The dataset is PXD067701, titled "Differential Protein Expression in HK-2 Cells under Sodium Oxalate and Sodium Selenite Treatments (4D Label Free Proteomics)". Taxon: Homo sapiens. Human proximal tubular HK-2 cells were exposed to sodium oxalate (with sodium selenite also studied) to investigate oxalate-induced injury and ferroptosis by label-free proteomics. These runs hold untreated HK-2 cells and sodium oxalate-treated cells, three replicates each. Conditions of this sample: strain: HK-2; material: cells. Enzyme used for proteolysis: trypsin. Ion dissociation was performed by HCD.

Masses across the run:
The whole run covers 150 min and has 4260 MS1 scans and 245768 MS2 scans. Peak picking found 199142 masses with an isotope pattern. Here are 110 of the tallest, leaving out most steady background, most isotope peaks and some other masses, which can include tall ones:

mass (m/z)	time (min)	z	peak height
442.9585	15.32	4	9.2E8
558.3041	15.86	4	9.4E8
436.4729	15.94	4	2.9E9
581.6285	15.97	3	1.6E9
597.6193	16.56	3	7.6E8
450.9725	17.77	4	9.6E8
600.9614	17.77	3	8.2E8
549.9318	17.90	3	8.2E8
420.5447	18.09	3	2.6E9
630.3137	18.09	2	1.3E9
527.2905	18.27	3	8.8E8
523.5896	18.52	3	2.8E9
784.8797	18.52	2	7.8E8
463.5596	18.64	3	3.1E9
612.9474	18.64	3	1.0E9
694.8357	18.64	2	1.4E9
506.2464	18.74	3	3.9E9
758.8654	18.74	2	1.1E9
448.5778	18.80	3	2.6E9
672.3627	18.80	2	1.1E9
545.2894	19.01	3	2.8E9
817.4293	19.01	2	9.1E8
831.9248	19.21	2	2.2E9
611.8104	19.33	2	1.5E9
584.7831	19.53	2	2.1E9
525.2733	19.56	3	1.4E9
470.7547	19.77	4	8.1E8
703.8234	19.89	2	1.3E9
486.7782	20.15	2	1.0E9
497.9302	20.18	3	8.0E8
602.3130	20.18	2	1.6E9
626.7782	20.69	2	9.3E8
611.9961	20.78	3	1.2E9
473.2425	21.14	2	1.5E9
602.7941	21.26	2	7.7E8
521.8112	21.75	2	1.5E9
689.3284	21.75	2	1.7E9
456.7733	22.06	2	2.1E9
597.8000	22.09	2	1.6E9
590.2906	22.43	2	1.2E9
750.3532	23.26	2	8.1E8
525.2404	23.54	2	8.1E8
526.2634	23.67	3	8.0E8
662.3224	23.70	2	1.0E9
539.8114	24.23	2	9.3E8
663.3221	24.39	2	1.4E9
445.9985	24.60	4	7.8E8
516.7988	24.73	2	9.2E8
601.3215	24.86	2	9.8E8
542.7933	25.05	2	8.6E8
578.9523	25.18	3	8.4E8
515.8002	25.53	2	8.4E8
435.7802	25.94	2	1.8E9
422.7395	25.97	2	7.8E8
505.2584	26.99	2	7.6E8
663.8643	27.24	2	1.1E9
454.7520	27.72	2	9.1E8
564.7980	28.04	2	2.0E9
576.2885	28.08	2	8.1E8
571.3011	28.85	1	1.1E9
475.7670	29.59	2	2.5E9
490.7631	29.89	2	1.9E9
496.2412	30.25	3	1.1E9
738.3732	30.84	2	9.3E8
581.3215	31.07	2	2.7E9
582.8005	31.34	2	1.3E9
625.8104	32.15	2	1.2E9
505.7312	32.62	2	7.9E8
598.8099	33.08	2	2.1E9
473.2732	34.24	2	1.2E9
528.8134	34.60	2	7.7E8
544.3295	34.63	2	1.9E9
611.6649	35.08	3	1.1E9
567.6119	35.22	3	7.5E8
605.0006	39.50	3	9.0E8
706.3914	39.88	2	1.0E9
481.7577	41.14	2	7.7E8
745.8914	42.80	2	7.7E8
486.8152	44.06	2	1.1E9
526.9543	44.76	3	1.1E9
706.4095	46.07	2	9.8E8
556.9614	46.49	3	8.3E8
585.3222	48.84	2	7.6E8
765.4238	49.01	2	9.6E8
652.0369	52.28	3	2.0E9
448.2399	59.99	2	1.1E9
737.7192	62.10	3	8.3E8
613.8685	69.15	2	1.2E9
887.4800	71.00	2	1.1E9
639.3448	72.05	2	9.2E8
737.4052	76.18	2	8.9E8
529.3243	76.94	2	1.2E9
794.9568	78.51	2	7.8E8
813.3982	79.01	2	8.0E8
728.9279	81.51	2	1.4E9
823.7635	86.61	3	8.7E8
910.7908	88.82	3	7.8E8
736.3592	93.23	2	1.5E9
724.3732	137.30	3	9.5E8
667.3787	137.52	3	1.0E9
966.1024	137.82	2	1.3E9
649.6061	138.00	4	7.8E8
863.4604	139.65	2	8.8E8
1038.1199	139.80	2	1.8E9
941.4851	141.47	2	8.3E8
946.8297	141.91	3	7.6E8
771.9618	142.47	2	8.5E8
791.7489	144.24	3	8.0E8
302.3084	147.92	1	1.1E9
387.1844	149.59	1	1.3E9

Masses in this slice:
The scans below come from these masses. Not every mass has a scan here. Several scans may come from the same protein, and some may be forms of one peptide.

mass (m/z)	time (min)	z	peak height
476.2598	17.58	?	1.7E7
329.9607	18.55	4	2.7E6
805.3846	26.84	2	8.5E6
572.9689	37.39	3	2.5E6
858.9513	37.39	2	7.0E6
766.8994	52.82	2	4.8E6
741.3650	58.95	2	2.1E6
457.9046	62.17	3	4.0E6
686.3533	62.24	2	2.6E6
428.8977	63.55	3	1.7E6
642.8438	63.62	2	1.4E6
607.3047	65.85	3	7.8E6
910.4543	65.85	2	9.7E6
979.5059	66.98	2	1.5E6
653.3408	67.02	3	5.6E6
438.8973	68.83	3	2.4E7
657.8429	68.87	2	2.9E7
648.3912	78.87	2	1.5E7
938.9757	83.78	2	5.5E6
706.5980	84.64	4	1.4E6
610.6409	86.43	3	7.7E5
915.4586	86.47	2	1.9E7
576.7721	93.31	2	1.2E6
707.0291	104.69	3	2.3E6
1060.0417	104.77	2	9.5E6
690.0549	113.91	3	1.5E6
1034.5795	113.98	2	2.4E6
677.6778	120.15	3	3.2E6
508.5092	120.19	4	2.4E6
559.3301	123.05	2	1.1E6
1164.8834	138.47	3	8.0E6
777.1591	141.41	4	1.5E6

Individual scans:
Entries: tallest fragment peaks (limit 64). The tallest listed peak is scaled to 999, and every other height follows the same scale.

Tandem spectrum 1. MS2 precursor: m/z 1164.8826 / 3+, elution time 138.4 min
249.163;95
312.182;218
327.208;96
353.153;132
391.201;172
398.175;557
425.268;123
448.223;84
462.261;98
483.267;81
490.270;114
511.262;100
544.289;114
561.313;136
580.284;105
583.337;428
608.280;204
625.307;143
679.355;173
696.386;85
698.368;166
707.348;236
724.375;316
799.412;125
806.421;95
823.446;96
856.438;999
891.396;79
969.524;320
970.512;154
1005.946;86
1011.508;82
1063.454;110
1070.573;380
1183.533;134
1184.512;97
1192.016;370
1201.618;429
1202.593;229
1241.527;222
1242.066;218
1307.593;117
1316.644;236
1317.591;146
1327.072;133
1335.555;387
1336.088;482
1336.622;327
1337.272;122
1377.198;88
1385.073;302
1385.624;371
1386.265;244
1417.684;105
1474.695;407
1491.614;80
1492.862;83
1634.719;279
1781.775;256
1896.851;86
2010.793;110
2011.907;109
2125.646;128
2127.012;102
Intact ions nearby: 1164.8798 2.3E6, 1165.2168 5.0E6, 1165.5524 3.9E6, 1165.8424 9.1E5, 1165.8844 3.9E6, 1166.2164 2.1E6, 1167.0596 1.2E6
Assignments: 312.182 is y2 | 425.268 is y3 | 583.337 is y5 | 698.368 is y6 | 799.412 is y7 | 856.438 is y8 | 969.524 is y9 | 1070.573 is y10 | 1201.618 is y11 | 1316.644 is y12 | 1417.684 is y13 | 1474.695 is y14 | 1896.851 is y17 | 1005.946 is y18^2+ | 1063.454 is y19^2+ | 1192.016 is y22^2+ | 398.175 is b3 | 511.262 is b4 | 625.307 is b5 | 724.375 is b6 | 823.446 is b7 | 1011.508 is b9 | 391.201 is y7-H2O^2+ | 1183.533 is y22-NH3^2+ | 1327.072 is y25-NH3^2+ | 608.280 is b5-NH3 | 707.348 is b6-NH3 | 806.421 is b7-NH3 | 483.267 is a4 | 327.208 is int LNV | 490.270 is int YLNV
Possible identities: {"YAYLNVVGMVGSIDNDFC(cam)GTDMTIGTDSALHR": "99%"}
Protein: ATP-dependent 6-phosphofructokinase, platelet type (PFKP, Q01813)

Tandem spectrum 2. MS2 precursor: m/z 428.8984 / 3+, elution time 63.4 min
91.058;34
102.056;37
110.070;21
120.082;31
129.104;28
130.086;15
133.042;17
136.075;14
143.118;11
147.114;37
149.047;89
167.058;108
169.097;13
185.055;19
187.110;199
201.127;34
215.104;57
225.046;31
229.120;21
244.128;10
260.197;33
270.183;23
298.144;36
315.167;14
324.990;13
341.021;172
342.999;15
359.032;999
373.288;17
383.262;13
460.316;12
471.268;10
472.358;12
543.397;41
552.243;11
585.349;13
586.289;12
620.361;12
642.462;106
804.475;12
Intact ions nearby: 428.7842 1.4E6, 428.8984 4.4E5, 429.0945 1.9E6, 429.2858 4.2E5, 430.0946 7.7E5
Assignments: 147.114 is y1 | 260.197 is y2 | 373.288 is y3 | 460.316 is y4 | 804.475 is y7 | 471.268 is y8^2+ | 552.243 is b5 | 129.104 is y1-H2O | 130.086 is y1-NH3 | 110.070 is imm. H
Possible identities: {"DDIHAIC(cam)SLLK": "90%"}
Protein: Rac GTPase-activating protein 1 (RACGAP1, Q9H0H5)

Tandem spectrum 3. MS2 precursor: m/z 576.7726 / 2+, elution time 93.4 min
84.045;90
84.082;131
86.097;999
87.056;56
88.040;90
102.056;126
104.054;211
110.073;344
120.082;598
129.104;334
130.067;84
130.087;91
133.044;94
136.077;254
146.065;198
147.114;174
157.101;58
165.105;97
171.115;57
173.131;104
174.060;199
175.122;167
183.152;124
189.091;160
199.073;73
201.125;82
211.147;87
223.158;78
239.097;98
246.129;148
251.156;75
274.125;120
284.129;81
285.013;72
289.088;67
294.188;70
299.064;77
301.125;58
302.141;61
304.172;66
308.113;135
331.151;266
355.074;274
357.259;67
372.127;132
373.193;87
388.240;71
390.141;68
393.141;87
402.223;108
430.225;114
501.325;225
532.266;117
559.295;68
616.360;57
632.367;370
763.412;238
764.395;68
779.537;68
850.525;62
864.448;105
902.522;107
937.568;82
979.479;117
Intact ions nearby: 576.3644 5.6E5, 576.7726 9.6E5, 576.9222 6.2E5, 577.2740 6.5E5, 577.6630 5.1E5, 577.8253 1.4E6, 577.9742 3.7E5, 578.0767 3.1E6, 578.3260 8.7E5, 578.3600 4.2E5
Assignments: 175.122 is y1 | 388.240 is y3 | 501.325 is y4 | 632.367 is y5 | 763.412 is y6 | 864.448 is y7 | 979.479 is y8 | 174.060 is b1 | 289.088 is b2 | 390.141 is b3 | 372.127 is b3-H2O | 146.065 is a1 | 86.097 is imm. L/I | 87.056 is imm. N | 88.040 is imm. D | 104.054 is imm. M
Possible identities: {"(ac)-MDTMMLNVR": "99%"}
Protein: Rac GTPase-activating protein 1 (RACGAP1, Q9H0H5)

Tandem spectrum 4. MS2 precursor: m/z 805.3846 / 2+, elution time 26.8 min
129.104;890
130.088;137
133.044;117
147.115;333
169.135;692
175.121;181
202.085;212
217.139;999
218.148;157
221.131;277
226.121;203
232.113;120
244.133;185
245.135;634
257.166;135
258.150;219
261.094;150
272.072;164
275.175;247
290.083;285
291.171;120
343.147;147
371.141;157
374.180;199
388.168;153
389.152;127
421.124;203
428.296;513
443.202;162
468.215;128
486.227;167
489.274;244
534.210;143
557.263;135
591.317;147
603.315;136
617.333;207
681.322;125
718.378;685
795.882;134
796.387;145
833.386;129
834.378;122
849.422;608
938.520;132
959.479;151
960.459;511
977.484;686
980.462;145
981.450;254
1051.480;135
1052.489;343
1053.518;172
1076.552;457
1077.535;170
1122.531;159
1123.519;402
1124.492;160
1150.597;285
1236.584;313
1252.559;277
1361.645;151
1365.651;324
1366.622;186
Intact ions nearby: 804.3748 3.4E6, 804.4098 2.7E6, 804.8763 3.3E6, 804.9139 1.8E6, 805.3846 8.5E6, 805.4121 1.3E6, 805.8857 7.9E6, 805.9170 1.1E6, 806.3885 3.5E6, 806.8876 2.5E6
Assignments: 147.115 is y1 | 275.175 is y2 | 489.274 is y4 | 617.333 is y5 | 718.378 is y6 | 849.422 is y7 | 977.484 is y8 | 1076.552 is y9 | 1236.584 is y10 | 245.135 is b2 | 374.180 is b3 | 534.210 is b4 | 129.104 is y1-H2O | 130.088 is y1-NH3 | 258.150 is y2-NH3 | 959.479 is y8-H2O | 960.459 is y8-NH3 | 217.139 is a2 | 261.094 is int ME | 272.072 is int EC(cam)-H2O | 290.083 is int EC(cam) | 371.141 is int EC(cam)V-H2O | 388.168 is int C(cam)VQ | 389.152 is int EC(cam)V | 421.124 is int MEC(cam) | 133.044 is imm. C(cam)
Possible identities: {"LMEC(cam)VQMTQDVQK": "99%"}
Protein: ATP-dependent 6-phosphofructokinase, platelet type (PFKP, Q01813)

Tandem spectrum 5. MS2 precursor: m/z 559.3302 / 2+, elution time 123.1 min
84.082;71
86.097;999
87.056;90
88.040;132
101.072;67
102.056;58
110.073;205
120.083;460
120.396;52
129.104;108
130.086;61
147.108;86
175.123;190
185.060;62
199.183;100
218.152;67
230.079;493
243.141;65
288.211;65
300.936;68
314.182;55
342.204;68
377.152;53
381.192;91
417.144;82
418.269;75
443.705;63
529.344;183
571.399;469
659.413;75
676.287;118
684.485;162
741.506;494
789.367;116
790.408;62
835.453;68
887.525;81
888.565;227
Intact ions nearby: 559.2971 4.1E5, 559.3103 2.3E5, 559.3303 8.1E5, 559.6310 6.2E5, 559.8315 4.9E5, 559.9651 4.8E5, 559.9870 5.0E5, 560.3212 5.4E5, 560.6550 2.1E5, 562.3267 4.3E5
Assignments: 175.123 is y1 | 571.399 is y5 | 684.485 is y6 | 741.506 is y7 | 230.079 is b2 | 377.152 is b3 | 417.144 is b4-NH3 | 88.040 is a1 | 86.097 is imm. L/I | 87.056 is imm. N | 120.083 is imm. F
Possible identities: {"DNFGLGLLLR": "90%"}
Protein: Succinyl-CoA:3-ketoacid coenzyme A transferase 1, mitochondrial (OXCT1, P55809)

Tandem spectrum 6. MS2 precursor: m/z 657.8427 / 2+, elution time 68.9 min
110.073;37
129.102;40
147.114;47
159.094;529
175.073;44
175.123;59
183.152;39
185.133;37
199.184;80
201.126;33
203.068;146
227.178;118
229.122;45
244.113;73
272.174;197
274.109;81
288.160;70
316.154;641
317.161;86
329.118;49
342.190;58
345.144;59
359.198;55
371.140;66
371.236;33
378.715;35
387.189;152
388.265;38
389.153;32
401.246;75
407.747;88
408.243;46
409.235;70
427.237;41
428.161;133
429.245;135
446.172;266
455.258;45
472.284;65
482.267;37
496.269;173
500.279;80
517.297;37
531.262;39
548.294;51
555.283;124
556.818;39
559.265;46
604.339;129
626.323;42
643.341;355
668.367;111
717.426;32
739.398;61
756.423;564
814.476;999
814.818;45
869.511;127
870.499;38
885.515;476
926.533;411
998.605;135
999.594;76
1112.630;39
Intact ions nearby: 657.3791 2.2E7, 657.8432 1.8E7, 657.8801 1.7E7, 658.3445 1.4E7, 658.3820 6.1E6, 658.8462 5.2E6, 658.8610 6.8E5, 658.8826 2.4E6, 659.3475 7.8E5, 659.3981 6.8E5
Assignments: 175.123 is y1 | 272.174 is y2 | 409.235 is y3 | 496.269 is y4 | 643.341 is y5 | 756.423 is y6 | 378.715 is y6^2+ | 869.511 is y7 | 926.533 is y8 | 556.818 is y9^2+ | 203.068 is b2 | 389.153 is b3 | 446.172 is b4 | 559.265 is b5 | 739.398 is y6-NH3 | 455.258 is y8-NH3^2+ | 548.294 is y9-NH3^2+ | 371.140 is b3-H2O | 428.161 is b4-H2O | 175.073 is a2 | 531.262 is a5 | 199.184 is int IL-CO | 227.178 is int IL | 244.113 is int WG | 110.073 is imm. H | 159.094 is imm. W
Possible identities: {"DSWGILFSHPR": "99%"}
Protein: Peroxiredoxin-6 (PRDX6, P30041)

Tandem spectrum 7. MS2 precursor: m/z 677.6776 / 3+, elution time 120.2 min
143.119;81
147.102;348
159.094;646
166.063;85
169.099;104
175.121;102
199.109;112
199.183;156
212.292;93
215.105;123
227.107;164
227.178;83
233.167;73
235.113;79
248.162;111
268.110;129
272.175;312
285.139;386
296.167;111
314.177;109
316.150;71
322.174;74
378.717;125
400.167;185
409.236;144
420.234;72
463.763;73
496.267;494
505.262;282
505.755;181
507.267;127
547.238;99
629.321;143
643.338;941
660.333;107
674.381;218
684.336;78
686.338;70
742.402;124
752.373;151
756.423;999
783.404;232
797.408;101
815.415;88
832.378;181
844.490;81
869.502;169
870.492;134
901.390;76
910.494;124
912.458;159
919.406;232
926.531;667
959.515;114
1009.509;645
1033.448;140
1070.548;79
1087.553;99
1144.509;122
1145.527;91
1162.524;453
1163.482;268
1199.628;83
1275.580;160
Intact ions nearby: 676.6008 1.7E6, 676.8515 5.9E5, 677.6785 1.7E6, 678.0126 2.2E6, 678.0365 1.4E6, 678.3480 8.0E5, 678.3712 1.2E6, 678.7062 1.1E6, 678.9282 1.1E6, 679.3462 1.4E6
Against scan 6, the neutral mass is about 716.34 Da heavier. The peaks in common include scan 6's y2, y3, y4, y5, y6, y6^2+, y7 and y8. Shifted by that mass: that scan's b2 to 919.406 (b8 here), b4 to 1162.524 (b10 here), b5 to 1275.580 (b11 here).
Assignments: 175.121 is y1 | 272.175 is y2 | 409.236 is y3 | 496.267 is y4 | 643.338 is y5 | 322.174 is y5^2+ | 756.423 is y6 | 378.717 is y6^2+ | 869.502 is y7 | 926.531 is y8 | 463.763 is y8^2+ | 1199.628 is y10 | 686.338 is y12^2+ | 285.139 is b2 | 400.167 is b3 | 547.238 is b4 | 660.333 is b5 | 832.378 is b7 | 919.406 is b8 | 1162.524 is b10 | 1275.580 is b11 | 901.390 is b8-H2O | 1144.509 is b10-H2O | 159.094 is imm. W
Possible identities: {"FHDFLGDSWGILFSHPR": "99%"}
Protein: Peroxiredoxin-6 (PRDX6, P30041)
Probable co-eluting peptide: ILIDTGEPAIPEYISC(cam)LK, 3+, precursor 678.04. Ions: 227.178 is b2 | 420.234 is y3 | 507.267 is y4 | 742.402 is b7 | 910.494 is b9 | 912.458 is y7 | 1009.509 is y8

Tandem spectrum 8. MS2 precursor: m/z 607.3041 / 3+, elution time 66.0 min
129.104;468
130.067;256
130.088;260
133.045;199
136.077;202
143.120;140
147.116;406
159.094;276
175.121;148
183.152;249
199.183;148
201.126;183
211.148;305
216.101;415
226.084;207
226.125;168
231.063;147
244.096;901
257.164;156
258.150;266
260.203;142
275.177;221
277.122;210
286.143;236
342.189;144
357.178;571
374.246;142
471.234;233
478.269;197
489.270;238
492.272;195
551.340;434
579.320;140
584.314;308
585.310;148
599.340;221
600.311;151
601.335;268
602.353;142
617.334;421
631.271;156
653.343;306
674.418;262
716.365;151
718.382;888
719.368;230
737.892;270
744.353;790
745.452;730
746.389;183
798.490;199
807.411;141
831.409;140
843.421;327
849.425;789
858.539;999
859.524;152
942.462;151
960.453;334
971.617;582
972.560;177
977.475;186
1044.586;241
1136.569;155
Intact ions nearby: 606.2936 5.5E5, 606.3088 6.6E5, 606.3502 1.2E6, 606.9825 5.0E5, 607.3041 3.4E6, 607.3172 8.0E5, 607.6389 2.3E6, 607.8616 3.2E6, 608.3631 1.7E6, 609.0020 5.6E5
Relative to scan 4, the neutral mass is about 210.14 Da heavier. Recurring here: that scan's y1, y2, y4, y5, y6, y7 and y8. Shifted by that mass: scan 4's b3 to 584.314 (b5 here), b4 to 744.353 (b6 here).
Assignments: 147.116 is y1 | 275.177 is y2 | 374.246 is y3 | 489.270 is y4 | 617.334 is y5 | 718.382 is y6 | 849.425 is y7 | 977.475 is y8 | 211.148 is b2 | 584.314 is b5 | 744.353 is b6 | 843.421 is b7 | 129.104 is y1-H2O | 130.088 is y1-NH3 | 257.164 is y2-H2O | 258.150 is y2-NH3 | 600.311 is y5-NH3 | 831.409 is y7-H2O | 960.453 is y8-NH3 | 183.152 is a2 | 342.189 is int PLM | 471.234 is int PLME | 631.271 is int PLMEC(cam) | 133.045 is imm. C(cam)
Possible identities: {"LPLMEC(cam)VQMTQDVQK": "99%"}
Protein: ATP-dependent 6-phosphofructokinase, platelet type (PFKP, Q01813)

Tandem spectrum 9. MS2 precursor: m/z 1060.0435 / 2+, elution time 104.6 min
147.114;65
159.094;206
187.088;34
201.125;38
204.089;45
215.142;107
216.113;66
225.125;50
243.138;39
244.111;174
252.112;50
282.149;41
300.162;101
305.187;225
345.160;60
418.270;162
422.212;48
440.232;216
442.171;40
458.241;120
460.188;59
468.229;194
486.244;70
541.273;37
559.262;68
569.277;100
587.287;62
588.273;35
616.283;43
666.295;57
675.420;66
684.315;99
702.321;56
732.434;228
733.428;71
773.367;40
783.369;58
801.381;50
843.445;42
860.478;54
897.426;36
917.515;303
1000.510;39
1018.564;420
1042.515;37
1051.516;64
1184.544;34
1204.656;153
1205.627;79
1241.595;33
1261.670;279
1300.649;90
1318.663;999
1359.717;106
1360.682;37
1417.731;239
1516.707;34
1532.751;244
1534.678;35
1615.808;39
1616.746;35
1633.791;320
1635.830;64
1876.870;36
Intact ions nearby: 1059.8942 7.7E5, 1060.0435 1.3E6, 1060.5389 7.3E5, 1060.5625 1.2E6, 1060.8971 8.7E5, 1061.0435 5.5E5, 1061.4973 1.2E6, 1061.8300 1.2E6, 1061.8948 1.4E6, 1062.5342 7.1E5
Assignments: 147.114 is y1 | 305.187 is y3 | 418.270 is y4 | 675.420 is y7 | 732.434 is y8 | 860.478 is y9 | 917.515 is y10 | 1018.564 is y11 | 1204.656 is y12 | 1261.670 is y13 | 1318.663 is y14 | 1417.731 is y15 | 1532.751 is y16 | 1633.791 is y17 | 243.138 is b2 | 300.162 is b3 | 486.244 is b4 | 587.287 is b5 | 702.321 is b6 | 801.381 is b7 | 843.445 is y9-NH3 | 1300.649 is y14-H2O | 1615.808 is y17-H2O | 225.125 is b2-H2O | 282.149 is b3-H2O | 468.229 is b4-H2O | 569.277 is b5-H2O | 684.315 is b6-H2O | 783.369 is b7-H2O | 897.426 is b9-H2O | 1184.544 is b11-H2O | 1241.595 is b12-H2O | 215.142 is a2 | 1051.516 is parent-NH3^2+ | 201.125 is int SI | 216.113 is int GW-CO | 244.111 is int GW | 345.160 is int GWT | 460.188 is int GWTD | 159.094 is imm. W
Possible identities: {"EIGWTDVGGWTGQGGSILGTK": "99%"}
Protein: ATP-dependent 6-phosphofructokinase, platelet type (PFKP, Q01813)

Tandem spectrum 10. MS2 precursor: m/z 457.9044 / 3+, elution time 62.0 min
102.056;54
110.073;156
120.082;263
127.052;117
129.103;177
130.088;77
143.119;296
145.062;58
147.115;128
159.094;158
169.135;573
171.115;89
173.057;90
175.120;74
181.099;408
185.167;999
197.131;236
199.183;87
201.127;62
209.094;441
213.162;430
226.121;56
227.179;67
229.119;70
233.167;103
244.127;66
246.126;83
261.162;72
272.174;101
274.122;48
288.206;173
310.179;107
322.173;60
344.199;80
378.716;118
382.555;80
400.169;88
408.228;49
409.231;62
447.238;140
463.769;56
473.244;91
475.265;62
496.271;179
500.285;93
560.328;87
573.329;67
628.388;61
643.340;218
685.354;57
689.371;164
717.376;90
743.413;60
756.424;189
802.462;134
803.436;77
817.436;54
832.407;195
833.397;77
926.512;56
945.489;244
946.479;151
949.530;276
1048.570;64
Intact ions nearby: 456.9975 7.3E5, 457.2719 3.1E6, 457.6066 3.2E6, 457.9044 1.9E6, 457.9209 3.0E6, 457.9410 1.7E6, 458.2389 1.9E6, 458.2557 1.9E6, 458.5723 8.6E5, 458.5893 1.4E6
Relative to scan 6, the neutral mass is about 57.02 Da heavier. The peaks in common include scan 6's y1, y2, y3, y4, y5, y6 and y6^2+.
Assignments: 175.120 is y1 | 272.174 is y2 | 409.231 is y3 | 496.271 is y4 | 643.340 is y5 | 322.173 is y5^2+ | 756.424 is y6 | 378.716 is y6^2+ | 463.769 is y8^2+ | 173.057 is b2 | 145.062 is a2 | 110.073 is imm. H | 120.082 is imm. F | 159.094 is imm. W
Possible identities: {"GDSWGILFSHPR": "99%"}
Protein: Peroxiredoxin-6 (PRDX6, P30041)

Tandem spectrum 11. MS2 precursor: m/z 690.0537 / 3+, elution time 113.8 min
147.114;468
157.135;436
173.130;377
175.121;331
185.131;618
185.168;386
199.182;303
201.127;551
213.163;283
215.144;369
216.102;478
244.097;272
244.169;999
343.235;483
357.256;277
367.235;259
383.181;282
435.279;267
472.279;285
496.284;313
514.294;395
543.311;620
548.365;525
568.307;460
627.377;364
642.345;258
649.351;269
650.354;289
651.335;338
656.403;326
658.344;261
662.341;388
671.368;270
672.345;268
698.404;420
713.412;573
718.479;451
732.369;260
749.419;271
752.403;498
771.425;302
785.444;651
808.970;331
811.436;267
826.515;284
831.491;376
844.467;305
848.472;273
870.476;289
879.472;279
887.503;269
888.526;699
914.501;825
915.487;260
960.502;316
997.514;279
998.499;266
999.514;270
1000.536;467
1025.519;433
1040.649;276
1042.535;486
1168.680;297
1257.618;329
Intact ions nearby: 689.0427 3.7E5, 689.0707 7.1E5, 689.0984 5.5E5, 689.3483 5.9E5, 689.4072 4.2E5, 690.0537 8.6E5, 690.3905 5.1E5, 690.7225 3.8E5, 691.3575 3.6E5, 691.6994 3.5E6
Assignments: 147.114 is y1 | 244.169 is y2 | 357.256 is y3 | 472.279 is y4 | 543.311 is y5 | 656.403 is y6 | 785.444 is y7 | 914.501 is y8 | 1042.535 is y9 | 1257.618 is y11 | 185.131 is b2 | 514.294 is b5 | 627.377 is b6 | 698.404 is b7 | 1025.519 is y9-NH3 | 496.284 is b5-H2O | 157.135 is a2
Possible identities: {"LAESLLALSQQEELADLPK": "99%"}
Protein: U3 small nucleolar RNA-associated protein 14 homolog A (UTP14A, Q9BVJ6)

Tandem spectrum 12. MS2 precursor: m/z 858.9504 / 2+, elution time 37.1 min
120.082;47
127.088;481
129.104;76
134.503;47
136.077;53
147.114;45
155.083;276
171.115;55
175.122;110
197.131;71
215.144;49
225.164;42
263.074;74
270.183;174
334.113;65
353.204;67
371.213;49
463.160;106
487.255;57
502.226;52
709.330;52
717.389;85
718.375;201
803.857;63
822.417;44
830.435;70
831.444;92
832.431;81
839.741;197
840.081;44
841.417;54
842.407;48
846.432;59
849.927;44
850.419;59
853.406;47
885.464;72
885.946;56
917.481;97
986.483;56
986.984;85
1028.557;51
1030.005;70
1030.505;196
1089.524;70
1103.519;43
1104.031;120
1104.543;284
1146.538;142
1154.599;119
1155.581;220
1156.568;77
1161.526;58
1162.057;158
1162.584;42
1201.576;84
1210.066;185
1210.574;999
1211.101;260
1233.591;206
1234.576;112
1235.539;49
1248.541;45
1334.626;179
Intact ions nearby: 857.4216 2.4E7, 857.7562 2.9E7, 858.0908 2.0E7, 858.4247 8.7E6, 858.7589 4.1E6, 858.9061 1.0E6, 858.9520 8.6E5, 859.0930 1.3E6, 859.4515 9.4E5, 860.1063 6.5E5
Assignments: 175.122 is y1 | 718.375 is y7 | 846.432 is y8 | 917.481 is y9 | 1089.524 is y11 | 1146.538 is y12 | 1233.591 is y13 | 1334.626 is y14 | 171.115 is b2 | 270.183 is b3
Possible identities: {"IGVLTSGGDAQGMNAAVR": "90%"}
Protein: ATP-dependent 6-phosphofructokinase, platelet type (PFKP, Q01813) (or a close relative)

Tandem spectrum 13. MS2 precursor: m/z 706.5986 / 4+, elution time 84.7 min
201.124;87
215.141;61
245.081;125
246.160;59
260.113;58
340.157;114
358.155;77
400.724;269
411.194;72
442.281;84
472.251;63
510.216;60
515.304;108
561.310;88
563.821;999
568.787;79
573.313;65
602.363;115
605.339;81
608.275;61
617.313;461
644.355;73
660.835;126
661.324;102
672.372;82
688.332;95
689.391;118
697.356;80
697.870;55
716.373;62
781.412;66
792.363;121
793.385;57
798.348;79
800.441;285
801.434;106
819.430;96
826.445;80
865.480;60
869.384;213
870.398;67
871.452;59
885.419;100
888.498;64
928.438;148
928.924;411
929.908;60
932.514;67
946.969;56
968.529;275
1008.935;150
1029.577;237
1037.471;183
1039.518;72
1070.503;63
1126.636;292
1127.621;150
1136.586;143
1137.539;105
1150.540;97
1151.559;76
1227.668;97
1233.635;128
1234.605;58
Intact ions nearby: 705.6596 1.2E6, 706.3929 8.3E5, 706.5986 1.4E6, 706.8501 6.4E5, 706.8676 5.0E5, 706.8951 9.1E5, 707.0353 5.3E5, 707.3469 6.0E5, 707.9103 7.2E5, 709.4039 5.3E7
Assignments: 442.281 is y4 | 573.313 is y5 | 644.355 is y6 | 781.412 is y7 | 1039.518 is y9 | 568.787 is y10^2+ | 1233.635 is y11 | 617.313 is y11^2+ | 660.835 is y12^2+ | 245.081 is b2 | 358.155 is b3 | 340.157 is b3-H2O | 411.194 is b4-H2O
Possible identities: {"EDLAYMNHIMVSVSPPEEHAMPIGR": "90%"}
Protein: Transcription factor ETV6 (ETV6, P41212)

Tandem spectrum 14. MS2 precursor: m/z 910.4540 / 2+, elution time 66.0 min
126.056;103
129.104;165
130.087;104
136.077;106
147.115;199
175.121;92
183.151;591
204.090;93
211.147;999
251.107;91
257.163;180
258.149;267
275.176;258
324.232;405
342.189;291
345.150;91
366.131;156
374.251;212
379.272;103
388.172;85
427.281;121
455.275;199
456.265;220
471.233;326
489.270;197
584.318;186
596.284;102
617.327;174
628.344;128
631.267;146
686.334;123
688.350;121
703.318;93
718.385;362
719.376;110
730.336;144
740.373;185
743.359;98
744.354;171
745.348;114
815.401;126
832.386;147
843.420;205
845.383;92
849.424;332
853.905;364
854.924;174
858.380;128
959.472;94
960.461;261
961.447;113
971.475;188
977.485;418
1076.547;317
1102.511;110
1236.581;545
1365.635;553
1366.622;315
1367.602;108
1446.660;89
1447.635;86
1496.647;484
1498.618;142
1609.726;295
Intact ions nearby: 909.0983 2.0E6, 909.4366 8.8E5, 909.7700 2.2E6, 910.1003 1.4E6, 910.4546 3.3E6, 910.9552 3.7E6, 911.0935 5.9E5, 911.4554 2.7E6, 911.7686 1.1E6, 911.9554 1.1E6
The same neutral mass as scan 8, in a different charge state and at about the same time. The peaks in common include scan 8's y1, y2, y3, y4, y5, y6, y7 and y8.
Assignments: 147.115 is y1 | 275.176 is y2 | 374.251 is y3 | 489.270 is y4 | 617.327 is y5 | 718.385 is y6 | 849.424 is y7 | 977.485 is y8 | 1076.547 is y9 | 1236.581 is y10 | 1365.635 is y11 | 1496.647 is y12 | 1609.726 is y13 | 853.905 is y14^2+ | 211.147 is b2 | 324.232 is b3 | 455.275 is b4 | 584.318 is b5 | 744.354 is b6 | 843.420 is b7 | 971.475 is b8 | 1102.511 is b9 | 1446.660 is b12 | 129.104 is y1-H2O | 130.087 is y1-NH3 | 257.163 is y2-H2O | 258.149 is y2-NH3 | 832.386 is y7-NH3 | 959.472 is y8-H2O | 960.461 is y8-NH3 | 845.383 is y14-NH3^2+ | 183.151 is a2 | 427.281 is a4 | 342.189 is int PLM | 388.172 is int C(cam)VQ | 471.233 is int PLME | 631.267 is int PLMEC(cam) | 730.336 is int PLMEC(cam)V
Possible identities: {"LPLMEC(cam)VQMTQDVQK": "99%"}
Protein: ATP-dependent 6-phosphofructokinase, platelet type (PFKP, Q01813)

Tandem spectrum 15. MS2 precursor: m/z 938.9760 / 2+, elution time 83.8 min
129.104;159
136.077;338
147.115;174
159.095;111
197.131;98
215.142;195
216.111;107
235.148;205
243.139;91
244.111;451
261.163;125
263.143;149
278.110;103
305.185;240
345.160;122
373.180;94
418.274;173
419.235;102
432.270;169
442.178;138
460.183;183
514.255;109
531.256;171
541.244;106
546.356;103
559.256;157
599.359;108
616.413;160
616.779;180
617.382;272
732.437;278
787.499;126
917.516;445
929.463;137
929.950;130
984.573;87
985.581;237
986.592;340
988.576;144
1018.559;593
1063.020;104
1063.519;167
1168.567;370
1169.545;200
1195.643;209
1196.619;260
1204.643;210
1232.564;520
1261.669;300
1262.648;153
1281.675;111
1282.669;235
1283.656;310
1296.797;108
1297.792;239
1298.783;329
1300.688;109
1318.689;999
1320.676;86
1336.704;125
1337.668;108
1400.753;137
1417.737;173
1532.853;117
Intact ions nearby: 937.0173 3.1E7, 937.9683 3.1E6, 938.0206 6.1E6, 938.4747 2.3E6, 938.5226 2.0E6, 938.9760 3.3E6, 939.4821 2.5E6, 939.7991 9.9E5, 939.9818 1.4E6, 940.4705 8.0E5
Compared with scan 9, the neutral mass is about 242.13 Da lighter. The peaks in common include scan 9's y3, y4, y8, y10, y11, y12, y13 and y14. Shifted by that mass: that scan's b4 to 244.111 (b2 here), b5 to 345.160 (b3 here), b6 to 460.183 (b4 here), b7 to 559.256 (b5 here).
Assignments: 147.115 is y1 | 305.185 is y3 | 418.274 is y4 | 732.437 is y8 | 917.516 is y10 | 1018.559 is y11 | 1204.643 is y12 | 1261.669 is y13 | 1318.689 is y14 | 244.111 is b2 | 345.160 is b3 | 460.183 is b4 | 559.256 is b5 | 129.104 is y1-H2O | 1300.688 is y14-H2O | 442.178 is b4-H2O | 541.244 is b5-H2O | 159.095 is imm. W
Possible identities: {"GWTDVGGWTGQGGSILGTK": "99%"}
Protein: ATP-dependent 6-phosphofructokinase, platelet type (PFKP, Q01813)

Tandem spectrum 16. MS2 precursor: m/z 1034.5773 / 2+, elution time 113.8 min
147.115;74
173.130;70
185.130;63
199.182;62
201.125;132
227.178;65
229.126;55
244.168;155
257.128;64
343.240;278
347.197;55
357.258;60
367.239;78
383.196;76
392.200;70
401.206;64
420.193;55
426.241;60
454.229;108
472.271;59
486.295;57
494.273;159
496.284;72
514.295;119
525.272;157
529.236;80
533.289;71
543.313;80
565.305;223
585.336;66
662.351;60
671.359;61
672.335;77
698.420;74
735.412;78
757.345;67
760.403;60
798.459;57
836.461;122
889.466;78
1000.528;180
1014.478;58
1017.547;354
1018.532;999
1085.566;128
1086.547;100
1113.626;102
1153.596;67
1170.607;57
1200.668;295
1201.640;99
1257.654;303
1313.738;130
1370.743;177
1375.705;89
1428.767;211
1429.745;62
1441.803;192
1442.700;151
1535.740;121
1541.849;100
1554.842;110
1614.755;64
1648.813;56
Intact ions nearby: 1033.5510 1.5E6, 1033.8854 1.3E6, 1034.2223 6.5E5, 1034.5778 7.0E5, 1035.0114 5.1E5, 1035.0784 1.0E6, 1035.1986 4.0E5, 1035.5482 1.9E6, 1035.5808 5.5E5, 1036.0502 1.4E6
The same neutral mass as scan 11, in a different charge state and at about the same time. Recurring here: that scan's b2, b5, b7, y1, y2, y3, y4 and y5.
Assignments: 147.115 is y1 | 244.168 is y2 | 357.258 is y3 | 472.271 is y4 | 543.313 is y5 | 1170.607 is y10 | 1257.654 is y11 | 1370.743 is y12 | 1554.842 is y14 | 185.130 is b2 | 401.206 is b4 | 514.295 is b5 | 698.420 is b7 | 1153.596 is y10-NH3 | 383.196 is b4-H2O | 496.284 is b5-H2O | 486.295 is a5
Possible identities: {"LAESLLALSQQEELADLPK": "99%"}
Protein: U3 small nucleolar RNA-associated protein 14 homolog A (UTP14A, Q9BVJ6)
Probable co-eluting peptide: GAGAYIC(cam)GEETALIESIEGK, 2+, precursor 1034.51. Ions: 257.128 is b4 | 420.193 is b5 | 1375.705 is y13 | 1535.740 is y14

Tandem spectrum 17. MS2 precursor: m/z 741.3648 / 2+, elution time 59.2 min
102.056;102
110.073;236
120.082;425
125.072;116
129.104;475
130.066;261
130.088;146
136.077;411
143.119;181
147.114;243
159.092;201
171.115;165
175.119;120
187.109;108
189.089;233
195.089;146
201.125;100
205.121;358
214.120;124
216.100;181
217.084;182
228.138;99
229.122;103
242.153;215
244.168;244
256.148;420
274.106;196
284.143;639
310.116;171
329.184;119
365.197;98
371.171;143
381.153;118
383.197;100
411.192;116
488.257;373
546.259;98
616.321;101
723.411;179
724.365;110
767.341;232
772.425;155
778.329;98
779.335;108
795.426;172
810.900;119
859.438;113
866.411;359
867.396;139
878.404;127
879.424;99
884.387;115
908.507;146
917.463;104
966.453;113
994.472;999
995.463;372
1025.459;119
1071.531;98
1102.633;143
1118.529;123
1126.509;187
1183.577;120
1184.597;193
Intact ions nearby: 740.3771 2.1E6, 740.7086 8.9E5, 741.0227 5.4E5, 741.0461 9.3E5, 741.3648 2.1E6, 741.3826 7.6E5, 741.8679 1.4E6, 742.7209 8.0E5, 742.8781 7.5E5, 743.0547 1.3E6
Assignments: 205.121 is y2 | 488.257 is y4 | 616.321 is y5 | 767.341 is b7 | 866.411 is b8 | 994.472 is b9 | 187.109 is y2-H2O | 365.197 is int HVQ | 102.056 is imm. E | 110.073 is imm. H | 159.092 is imm. W
Possible identities: {"DSGQLEHVQPWSV": "80%"}
Protein: ATP-dependent 6-phosphofructokinase, platelet type (PFKP, Q01813), if the peptide is right

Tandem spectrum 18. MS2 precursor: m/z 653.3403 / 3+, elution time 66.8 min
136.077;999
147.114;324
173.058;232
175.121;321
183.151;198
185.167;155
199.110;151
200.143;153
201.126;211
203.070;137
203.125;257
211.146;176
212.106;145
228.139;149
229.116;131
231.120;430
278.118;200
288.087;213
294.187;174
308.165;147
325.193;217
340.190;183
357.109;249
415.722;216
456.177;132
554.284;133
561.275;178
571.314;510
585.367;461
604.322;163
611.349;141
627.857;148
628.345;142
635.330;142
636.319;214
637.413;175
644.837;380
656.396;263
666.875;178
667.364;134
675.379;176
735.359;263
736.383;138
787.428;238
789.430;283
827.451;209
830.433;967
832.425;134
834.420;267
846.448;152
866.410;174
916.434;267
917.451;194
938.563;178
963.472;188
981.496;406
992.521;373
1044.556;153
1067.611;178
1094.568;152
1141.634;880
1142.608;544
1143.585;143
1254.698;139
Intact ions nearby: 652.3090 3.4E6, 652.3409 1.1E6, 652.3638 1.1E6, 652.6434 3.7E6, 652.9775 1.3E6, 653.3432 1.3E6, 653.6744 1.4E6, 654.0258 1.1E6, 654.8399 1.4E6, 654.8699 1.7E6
Assignments: 147.114 is y1 | 830.433 is y7 | 415.722 is y7^2+ | 1044.556 is y9 | 1141.634 is y10 | 571.314 is y10^2+ | 1254.698 is y11 | 627.857 is y11^2+ | 173.058 is b2 | 288.087 is b3 | 827.451 is y15-NH3^2+ | 357.109 is b4-H2O | 456.177 is b5-H2O | 340.190 is int IPE
Possible identities: {"DGDSVMVLPTIPEEEAKK": "90%"}
Protein: Peroxiredoxin-6 (PRDX6, P30041)

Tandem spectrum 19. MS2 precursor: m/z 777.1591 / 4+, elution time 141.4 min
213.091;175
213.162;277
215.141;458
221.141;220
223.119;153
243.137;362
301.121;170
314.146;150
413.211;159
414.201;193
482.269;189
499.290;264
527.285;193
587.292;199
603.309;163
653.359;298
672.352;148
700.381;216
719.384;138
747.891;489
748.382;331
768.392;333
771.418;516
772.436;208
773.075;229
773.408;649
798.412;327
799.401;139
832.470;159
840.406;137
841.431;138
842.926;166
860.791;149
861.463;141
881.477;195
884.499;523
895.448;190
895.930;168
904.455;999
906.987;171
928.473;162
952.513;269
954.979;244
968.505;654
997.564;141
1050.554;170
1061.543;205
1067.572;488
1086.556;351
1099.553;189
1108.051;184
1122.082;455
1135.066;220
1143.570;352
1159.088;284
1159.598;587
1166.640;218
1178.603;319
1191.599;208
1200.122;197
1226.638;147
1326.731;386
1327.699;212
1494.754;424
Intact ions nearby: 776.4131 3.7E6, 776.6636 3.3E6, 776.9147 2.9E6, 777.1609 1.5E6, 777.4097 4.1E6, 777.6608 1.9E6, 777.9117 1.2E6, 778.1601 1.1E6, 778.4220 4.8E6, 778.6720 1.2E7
Assignments: 653.359 is y6 | 768.392 is y7 | 881.477 is y8 | 968.505 is y9 | 1067.572 is y10 | 1166.640 is y11 | 1494.754 is y14 | 747.891 is y14^2+ | 798.412 is y15^2+ | 904.455 is y17^2+ | 603.309 is y17^3+ | 954.979 is y18^2+ | 587.292 is b6 | 700.381 is b7 | 771.418 is b8 | 884.499 is b9 | 1050.554 is y10-NH3 | 895.448 is y17-H2O^2+ | 895.930 is y17-NH3^2+ | 1159.088 is y22-H2O^2+ | 1159.598 is y22-NH3^2+ | 213.091 is int PD | 213.162 is int VI | 215.141 is int LE-CO | 243.137 is int LE
Possible identities: {"MGVEAVIALLEATPDTPAC(cam)VVSLN(deam)GNHAVR": "90%"}
Protein: ATP-dependent 6-phosphofructokinase, platelet type (PFKP, Q01813)

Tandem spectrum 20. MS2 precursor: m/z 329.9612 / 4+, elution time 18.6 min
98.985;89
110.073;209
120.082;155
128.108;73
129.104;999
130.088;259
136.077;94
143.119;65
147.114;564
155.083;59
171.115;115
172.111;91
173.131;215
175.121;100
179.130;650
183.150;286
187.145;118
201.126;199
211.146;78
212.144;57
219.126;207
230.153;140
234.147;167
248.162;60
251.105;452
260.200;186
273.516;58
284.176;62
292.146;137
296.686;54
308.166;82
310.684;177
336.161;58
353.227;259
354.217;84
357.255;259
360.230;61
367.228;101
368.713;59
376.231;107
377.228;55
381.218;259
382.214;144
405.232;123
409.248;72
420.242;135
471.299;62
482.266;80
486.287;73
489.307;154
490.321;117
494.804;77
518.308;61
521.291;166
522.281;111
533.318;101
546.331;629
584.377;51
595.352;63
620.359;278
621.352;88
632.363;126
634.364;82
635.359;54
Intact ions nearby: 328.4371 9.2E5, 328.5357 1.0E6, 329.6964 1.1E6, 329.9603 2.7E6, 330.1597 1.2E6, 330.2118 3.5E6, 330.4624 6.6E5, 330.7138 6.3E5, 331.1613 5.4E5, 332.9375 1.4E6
Assignments: 147.114 is y1 | 260.200 is y2 | 357.255 is y3 | 179.130 is y3^2+ | 471.299 is y4 | 584.377 is y5 | 494.804 is y9^2+ | 201.126 is b2 | 620.359 is b6 | 310.684 is b6^2+ | 367.228 is b7^2+ | 129.104 is y1-H2O | 130.088 is y1-NH3 | 409.248 is b4-NH3 | 173.131 is a2 | 292.146 is int PGH | 405.232 is int PGHI | 420.242 is int KPGH | 632.363 is int PGHIIN | 110.073 is imm. H
Possible identities: {"VTKPGHIINPIK": "99%"}
Protein: U3 small nucleolar RNA-associated protein 14 homolog A (UTP14A, Q9BVJ6)

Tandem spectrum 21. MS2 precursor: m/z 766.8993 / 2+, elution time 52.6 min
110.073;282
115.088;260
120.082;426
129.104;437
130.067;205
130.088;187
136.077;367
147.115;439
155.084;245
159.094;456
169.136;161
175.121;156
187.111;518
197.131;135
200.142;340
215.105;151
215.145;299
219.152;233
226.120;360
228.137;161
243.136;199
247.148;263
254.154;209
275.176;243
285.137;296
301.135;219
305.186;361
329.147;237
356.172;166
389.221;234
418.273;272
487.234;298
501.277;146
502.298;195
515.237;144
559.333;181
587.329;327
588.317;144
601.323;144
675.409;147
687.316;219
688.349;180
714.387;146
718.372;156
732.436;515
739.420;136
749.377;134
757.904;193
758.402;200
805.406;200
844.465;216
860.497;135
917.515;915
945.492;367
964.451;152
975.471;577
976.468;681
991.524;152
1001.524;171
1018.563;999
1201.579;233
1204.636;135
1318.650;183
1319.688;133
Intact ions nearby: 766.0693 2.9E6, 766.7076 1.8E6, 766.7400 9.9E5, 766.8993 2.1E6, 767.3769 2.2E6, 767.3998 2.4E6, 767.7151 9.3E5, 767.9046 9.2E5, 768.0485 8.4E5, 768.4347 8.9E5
Relative to scan 15, this peptide measures about 344.15 Da lighter. Recurring here: scan 15's y1, y3, y4, y8, y10, y11 and y12. Shifted by that mass: scan 15's b5 to 215.105 (b2 here).
Assignments: 147.115 is y1 | 305.186 is y3 | 418.273 is y4 | 675.409 is y7 | 732.436 is y8 | 860.497 is y9 | 917.515 is y10 | 1018.563 is y11 | 1204.636 is y12 | 215.105 is b2 | 329.147 is b4 | 515.237 is b5 | 129.104 is y1-H2O | 130.088 is y1-NH3 | 1001.524 is y11-NH3 | 501.277 is y11-NH3^2+ | 187.111 is a2 | 487.234 is a5 | 757.904 is parent-H2O^2+ | 301.135 is int GGW | 159.094 is imm. W | 758.402 is parent-H2O^2+ iso1
Possible identities: {"DVGGWTGQGGSILGTK": "99%"}
Protein: ATP-dependent 6-phosphofructokinase, platelet type (PFKP, Q01813)

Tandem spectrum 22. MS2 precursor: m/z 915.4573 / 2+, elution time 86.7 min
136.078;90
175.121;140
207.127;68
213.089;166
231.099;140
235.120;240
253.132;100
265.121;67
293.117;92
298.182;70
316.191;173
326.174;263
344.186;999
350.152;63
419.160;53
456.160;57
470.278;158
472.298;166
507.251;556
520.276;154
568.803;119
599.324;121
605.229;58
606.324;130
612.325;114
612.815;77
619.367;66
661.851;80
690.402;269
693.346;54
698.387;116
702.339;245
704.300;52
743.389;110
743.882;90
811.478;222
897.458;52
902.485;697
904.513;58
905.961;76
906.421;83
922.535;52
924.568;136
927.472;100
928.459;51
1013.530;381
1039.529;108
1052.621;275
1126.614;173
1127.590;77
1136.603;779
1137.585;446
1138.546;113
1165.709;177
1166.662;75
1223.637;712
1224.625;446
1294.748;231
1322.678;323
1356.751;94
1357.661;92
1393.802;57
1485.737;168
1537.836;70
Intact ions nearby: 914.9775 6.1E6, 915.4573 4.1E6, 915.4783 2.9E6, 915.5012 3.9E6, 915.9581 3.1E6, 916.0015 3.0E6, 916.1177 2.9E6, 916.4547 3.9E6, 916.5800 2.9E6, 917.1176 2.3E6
Compared with scan 18, this peptide measures about 128.10 Da lighter. Moved by the same mass: scan 18's y7 to 702.339 (y6 here), y10 to 1013.530 (y9 here), y11 to 1126.614 (y10 here).
Assignments: 702.339 is y6 | 1013.530 is y9 | 1126.614 is y10 | 605.229 is b6 | 704.300 is b7
Possible identities: {"DGDSVMVLPTIPEEEAK": "90%"}
Protein: Peroxiredoxin-6 (PRDX6, P30041)

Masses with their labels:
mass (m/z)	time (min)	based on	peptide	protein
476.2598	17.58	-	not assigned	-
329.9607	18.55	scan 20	VTKPGHIINPIK	UTP14A
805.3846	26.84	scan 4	LMEC(cam)VQMTQDVQK	PFKP
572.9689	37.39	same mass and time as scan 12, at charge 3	IGVLTSGGDAQGMNAAVR	PFKP (or a close relative)
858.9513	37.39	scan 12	IGVLTSGGDAQGMNAAVR	PFKP (or a close relative)
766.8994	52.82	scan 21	DVGGWTGQGGSILGTK	PFKP
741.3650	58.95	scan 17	DSGQLEHVQPWSV (uncertain)	PFKP, if the peptide is right
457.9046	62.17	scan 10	GDSWGILFSHPR	PRDX6
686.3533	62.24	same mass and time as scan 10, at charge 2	GDSWGILFSHPR	PRDX6
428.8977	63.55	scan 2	DDIHAIC(cam)SLLK	RACGAP1
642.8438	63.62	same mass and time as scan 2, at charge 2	DDIHAIC(cam)SLLK	RACGAP1
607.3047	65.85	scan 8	LPLMEC(cam)VQMTQDVQK	PFKP
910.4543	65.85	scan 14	LPLMEC(cam)VQMTQDVQK	PFKP
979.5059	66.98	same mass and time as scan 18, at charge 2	DGDSVMVLPTIPEEEAKK	PRDX6
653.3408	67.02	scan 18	DGDSVMVLPTIPEEEAKK	PRDX6
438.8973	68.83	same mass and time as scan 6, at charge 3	DSWGILFSHPR	PRDX6
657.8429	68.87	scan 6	DSWGILFSHPR	PRDX6
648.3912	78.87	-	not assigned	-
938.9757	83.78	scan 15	GWTDVGGWTGQGGSILGTK	PFKP
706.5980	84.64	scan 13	EDLAYMNHIMVSVSPPEEHAMPIGR	ETV6
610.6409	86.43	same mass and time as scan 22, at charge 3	DGDSVMVLPTIPEEEAK	PRDX6
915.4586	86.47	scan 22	DGDSVMVLPTIPEEEAK	PRDX6
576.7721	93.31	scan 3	(ac)-MDTMMLNVR	RACGAP1
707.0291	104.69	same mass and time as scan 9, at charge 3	EIGWTDVGGWTGQGGSILGTK	PFKP
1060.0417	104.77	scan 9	EIGWTDVGGWTGQGGSILGTK	PFKP
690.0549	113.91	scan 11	LAESLLALSQQEELADLPK	UTP14A
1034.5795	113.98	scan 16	LAESLLALSQQEELADLPK	UTP14A
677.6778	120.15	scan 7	FHDFLGDSWGILFSHPR	PRDX6
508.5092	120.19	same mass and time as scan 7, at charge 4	FHDFLGDSWGILFSHPR	PRDX6
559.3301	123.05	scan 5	DNFGLGLLLR	OXCT1
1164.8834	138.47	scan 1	YAYLNVVGMVGSIDNDFC(cam)GTDMTIGTDSALHR	PFKP
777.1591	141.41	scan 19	MGVEAVIALLEATPDTPAC(cam)VVSLN(deam)GNHAVR	PFKP

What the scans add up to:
- Scans 1, 4, 8, 9, 12, 14, 15, 19 and 21: 8 peptides of ATP-dependent 6-phosphofructokinase, platelet type (PFKP, Q01813). These scans cover residues 27-44, 162-193, 325-369 and 460-480 of its 784 residues. 1 of the peptides could also come from a close relative. Scan 17 may belong here too.
- Scans 2 and 3: 2 peptides of Rac GTPase-activating protein 1 (RACGAP1, Q9H0H5). These scans cover residues 1-9 and 413-423 of its 632 residues.
- Scans 6, 7, 10, 18 and 22: 5 peptides of Peroxiredoxin-6 (PRDX6, P30041). These scans cover residues 25-41 and 183-200 of its 224 residues.
- Scans 11, 16 and 20: 2 peptides of U3 small nucleolar RNA-associated protein 14 homolog A (UTP14A, Q9BVJ6). These scans cover residues 6-24 and 722-733 of its 771 residues.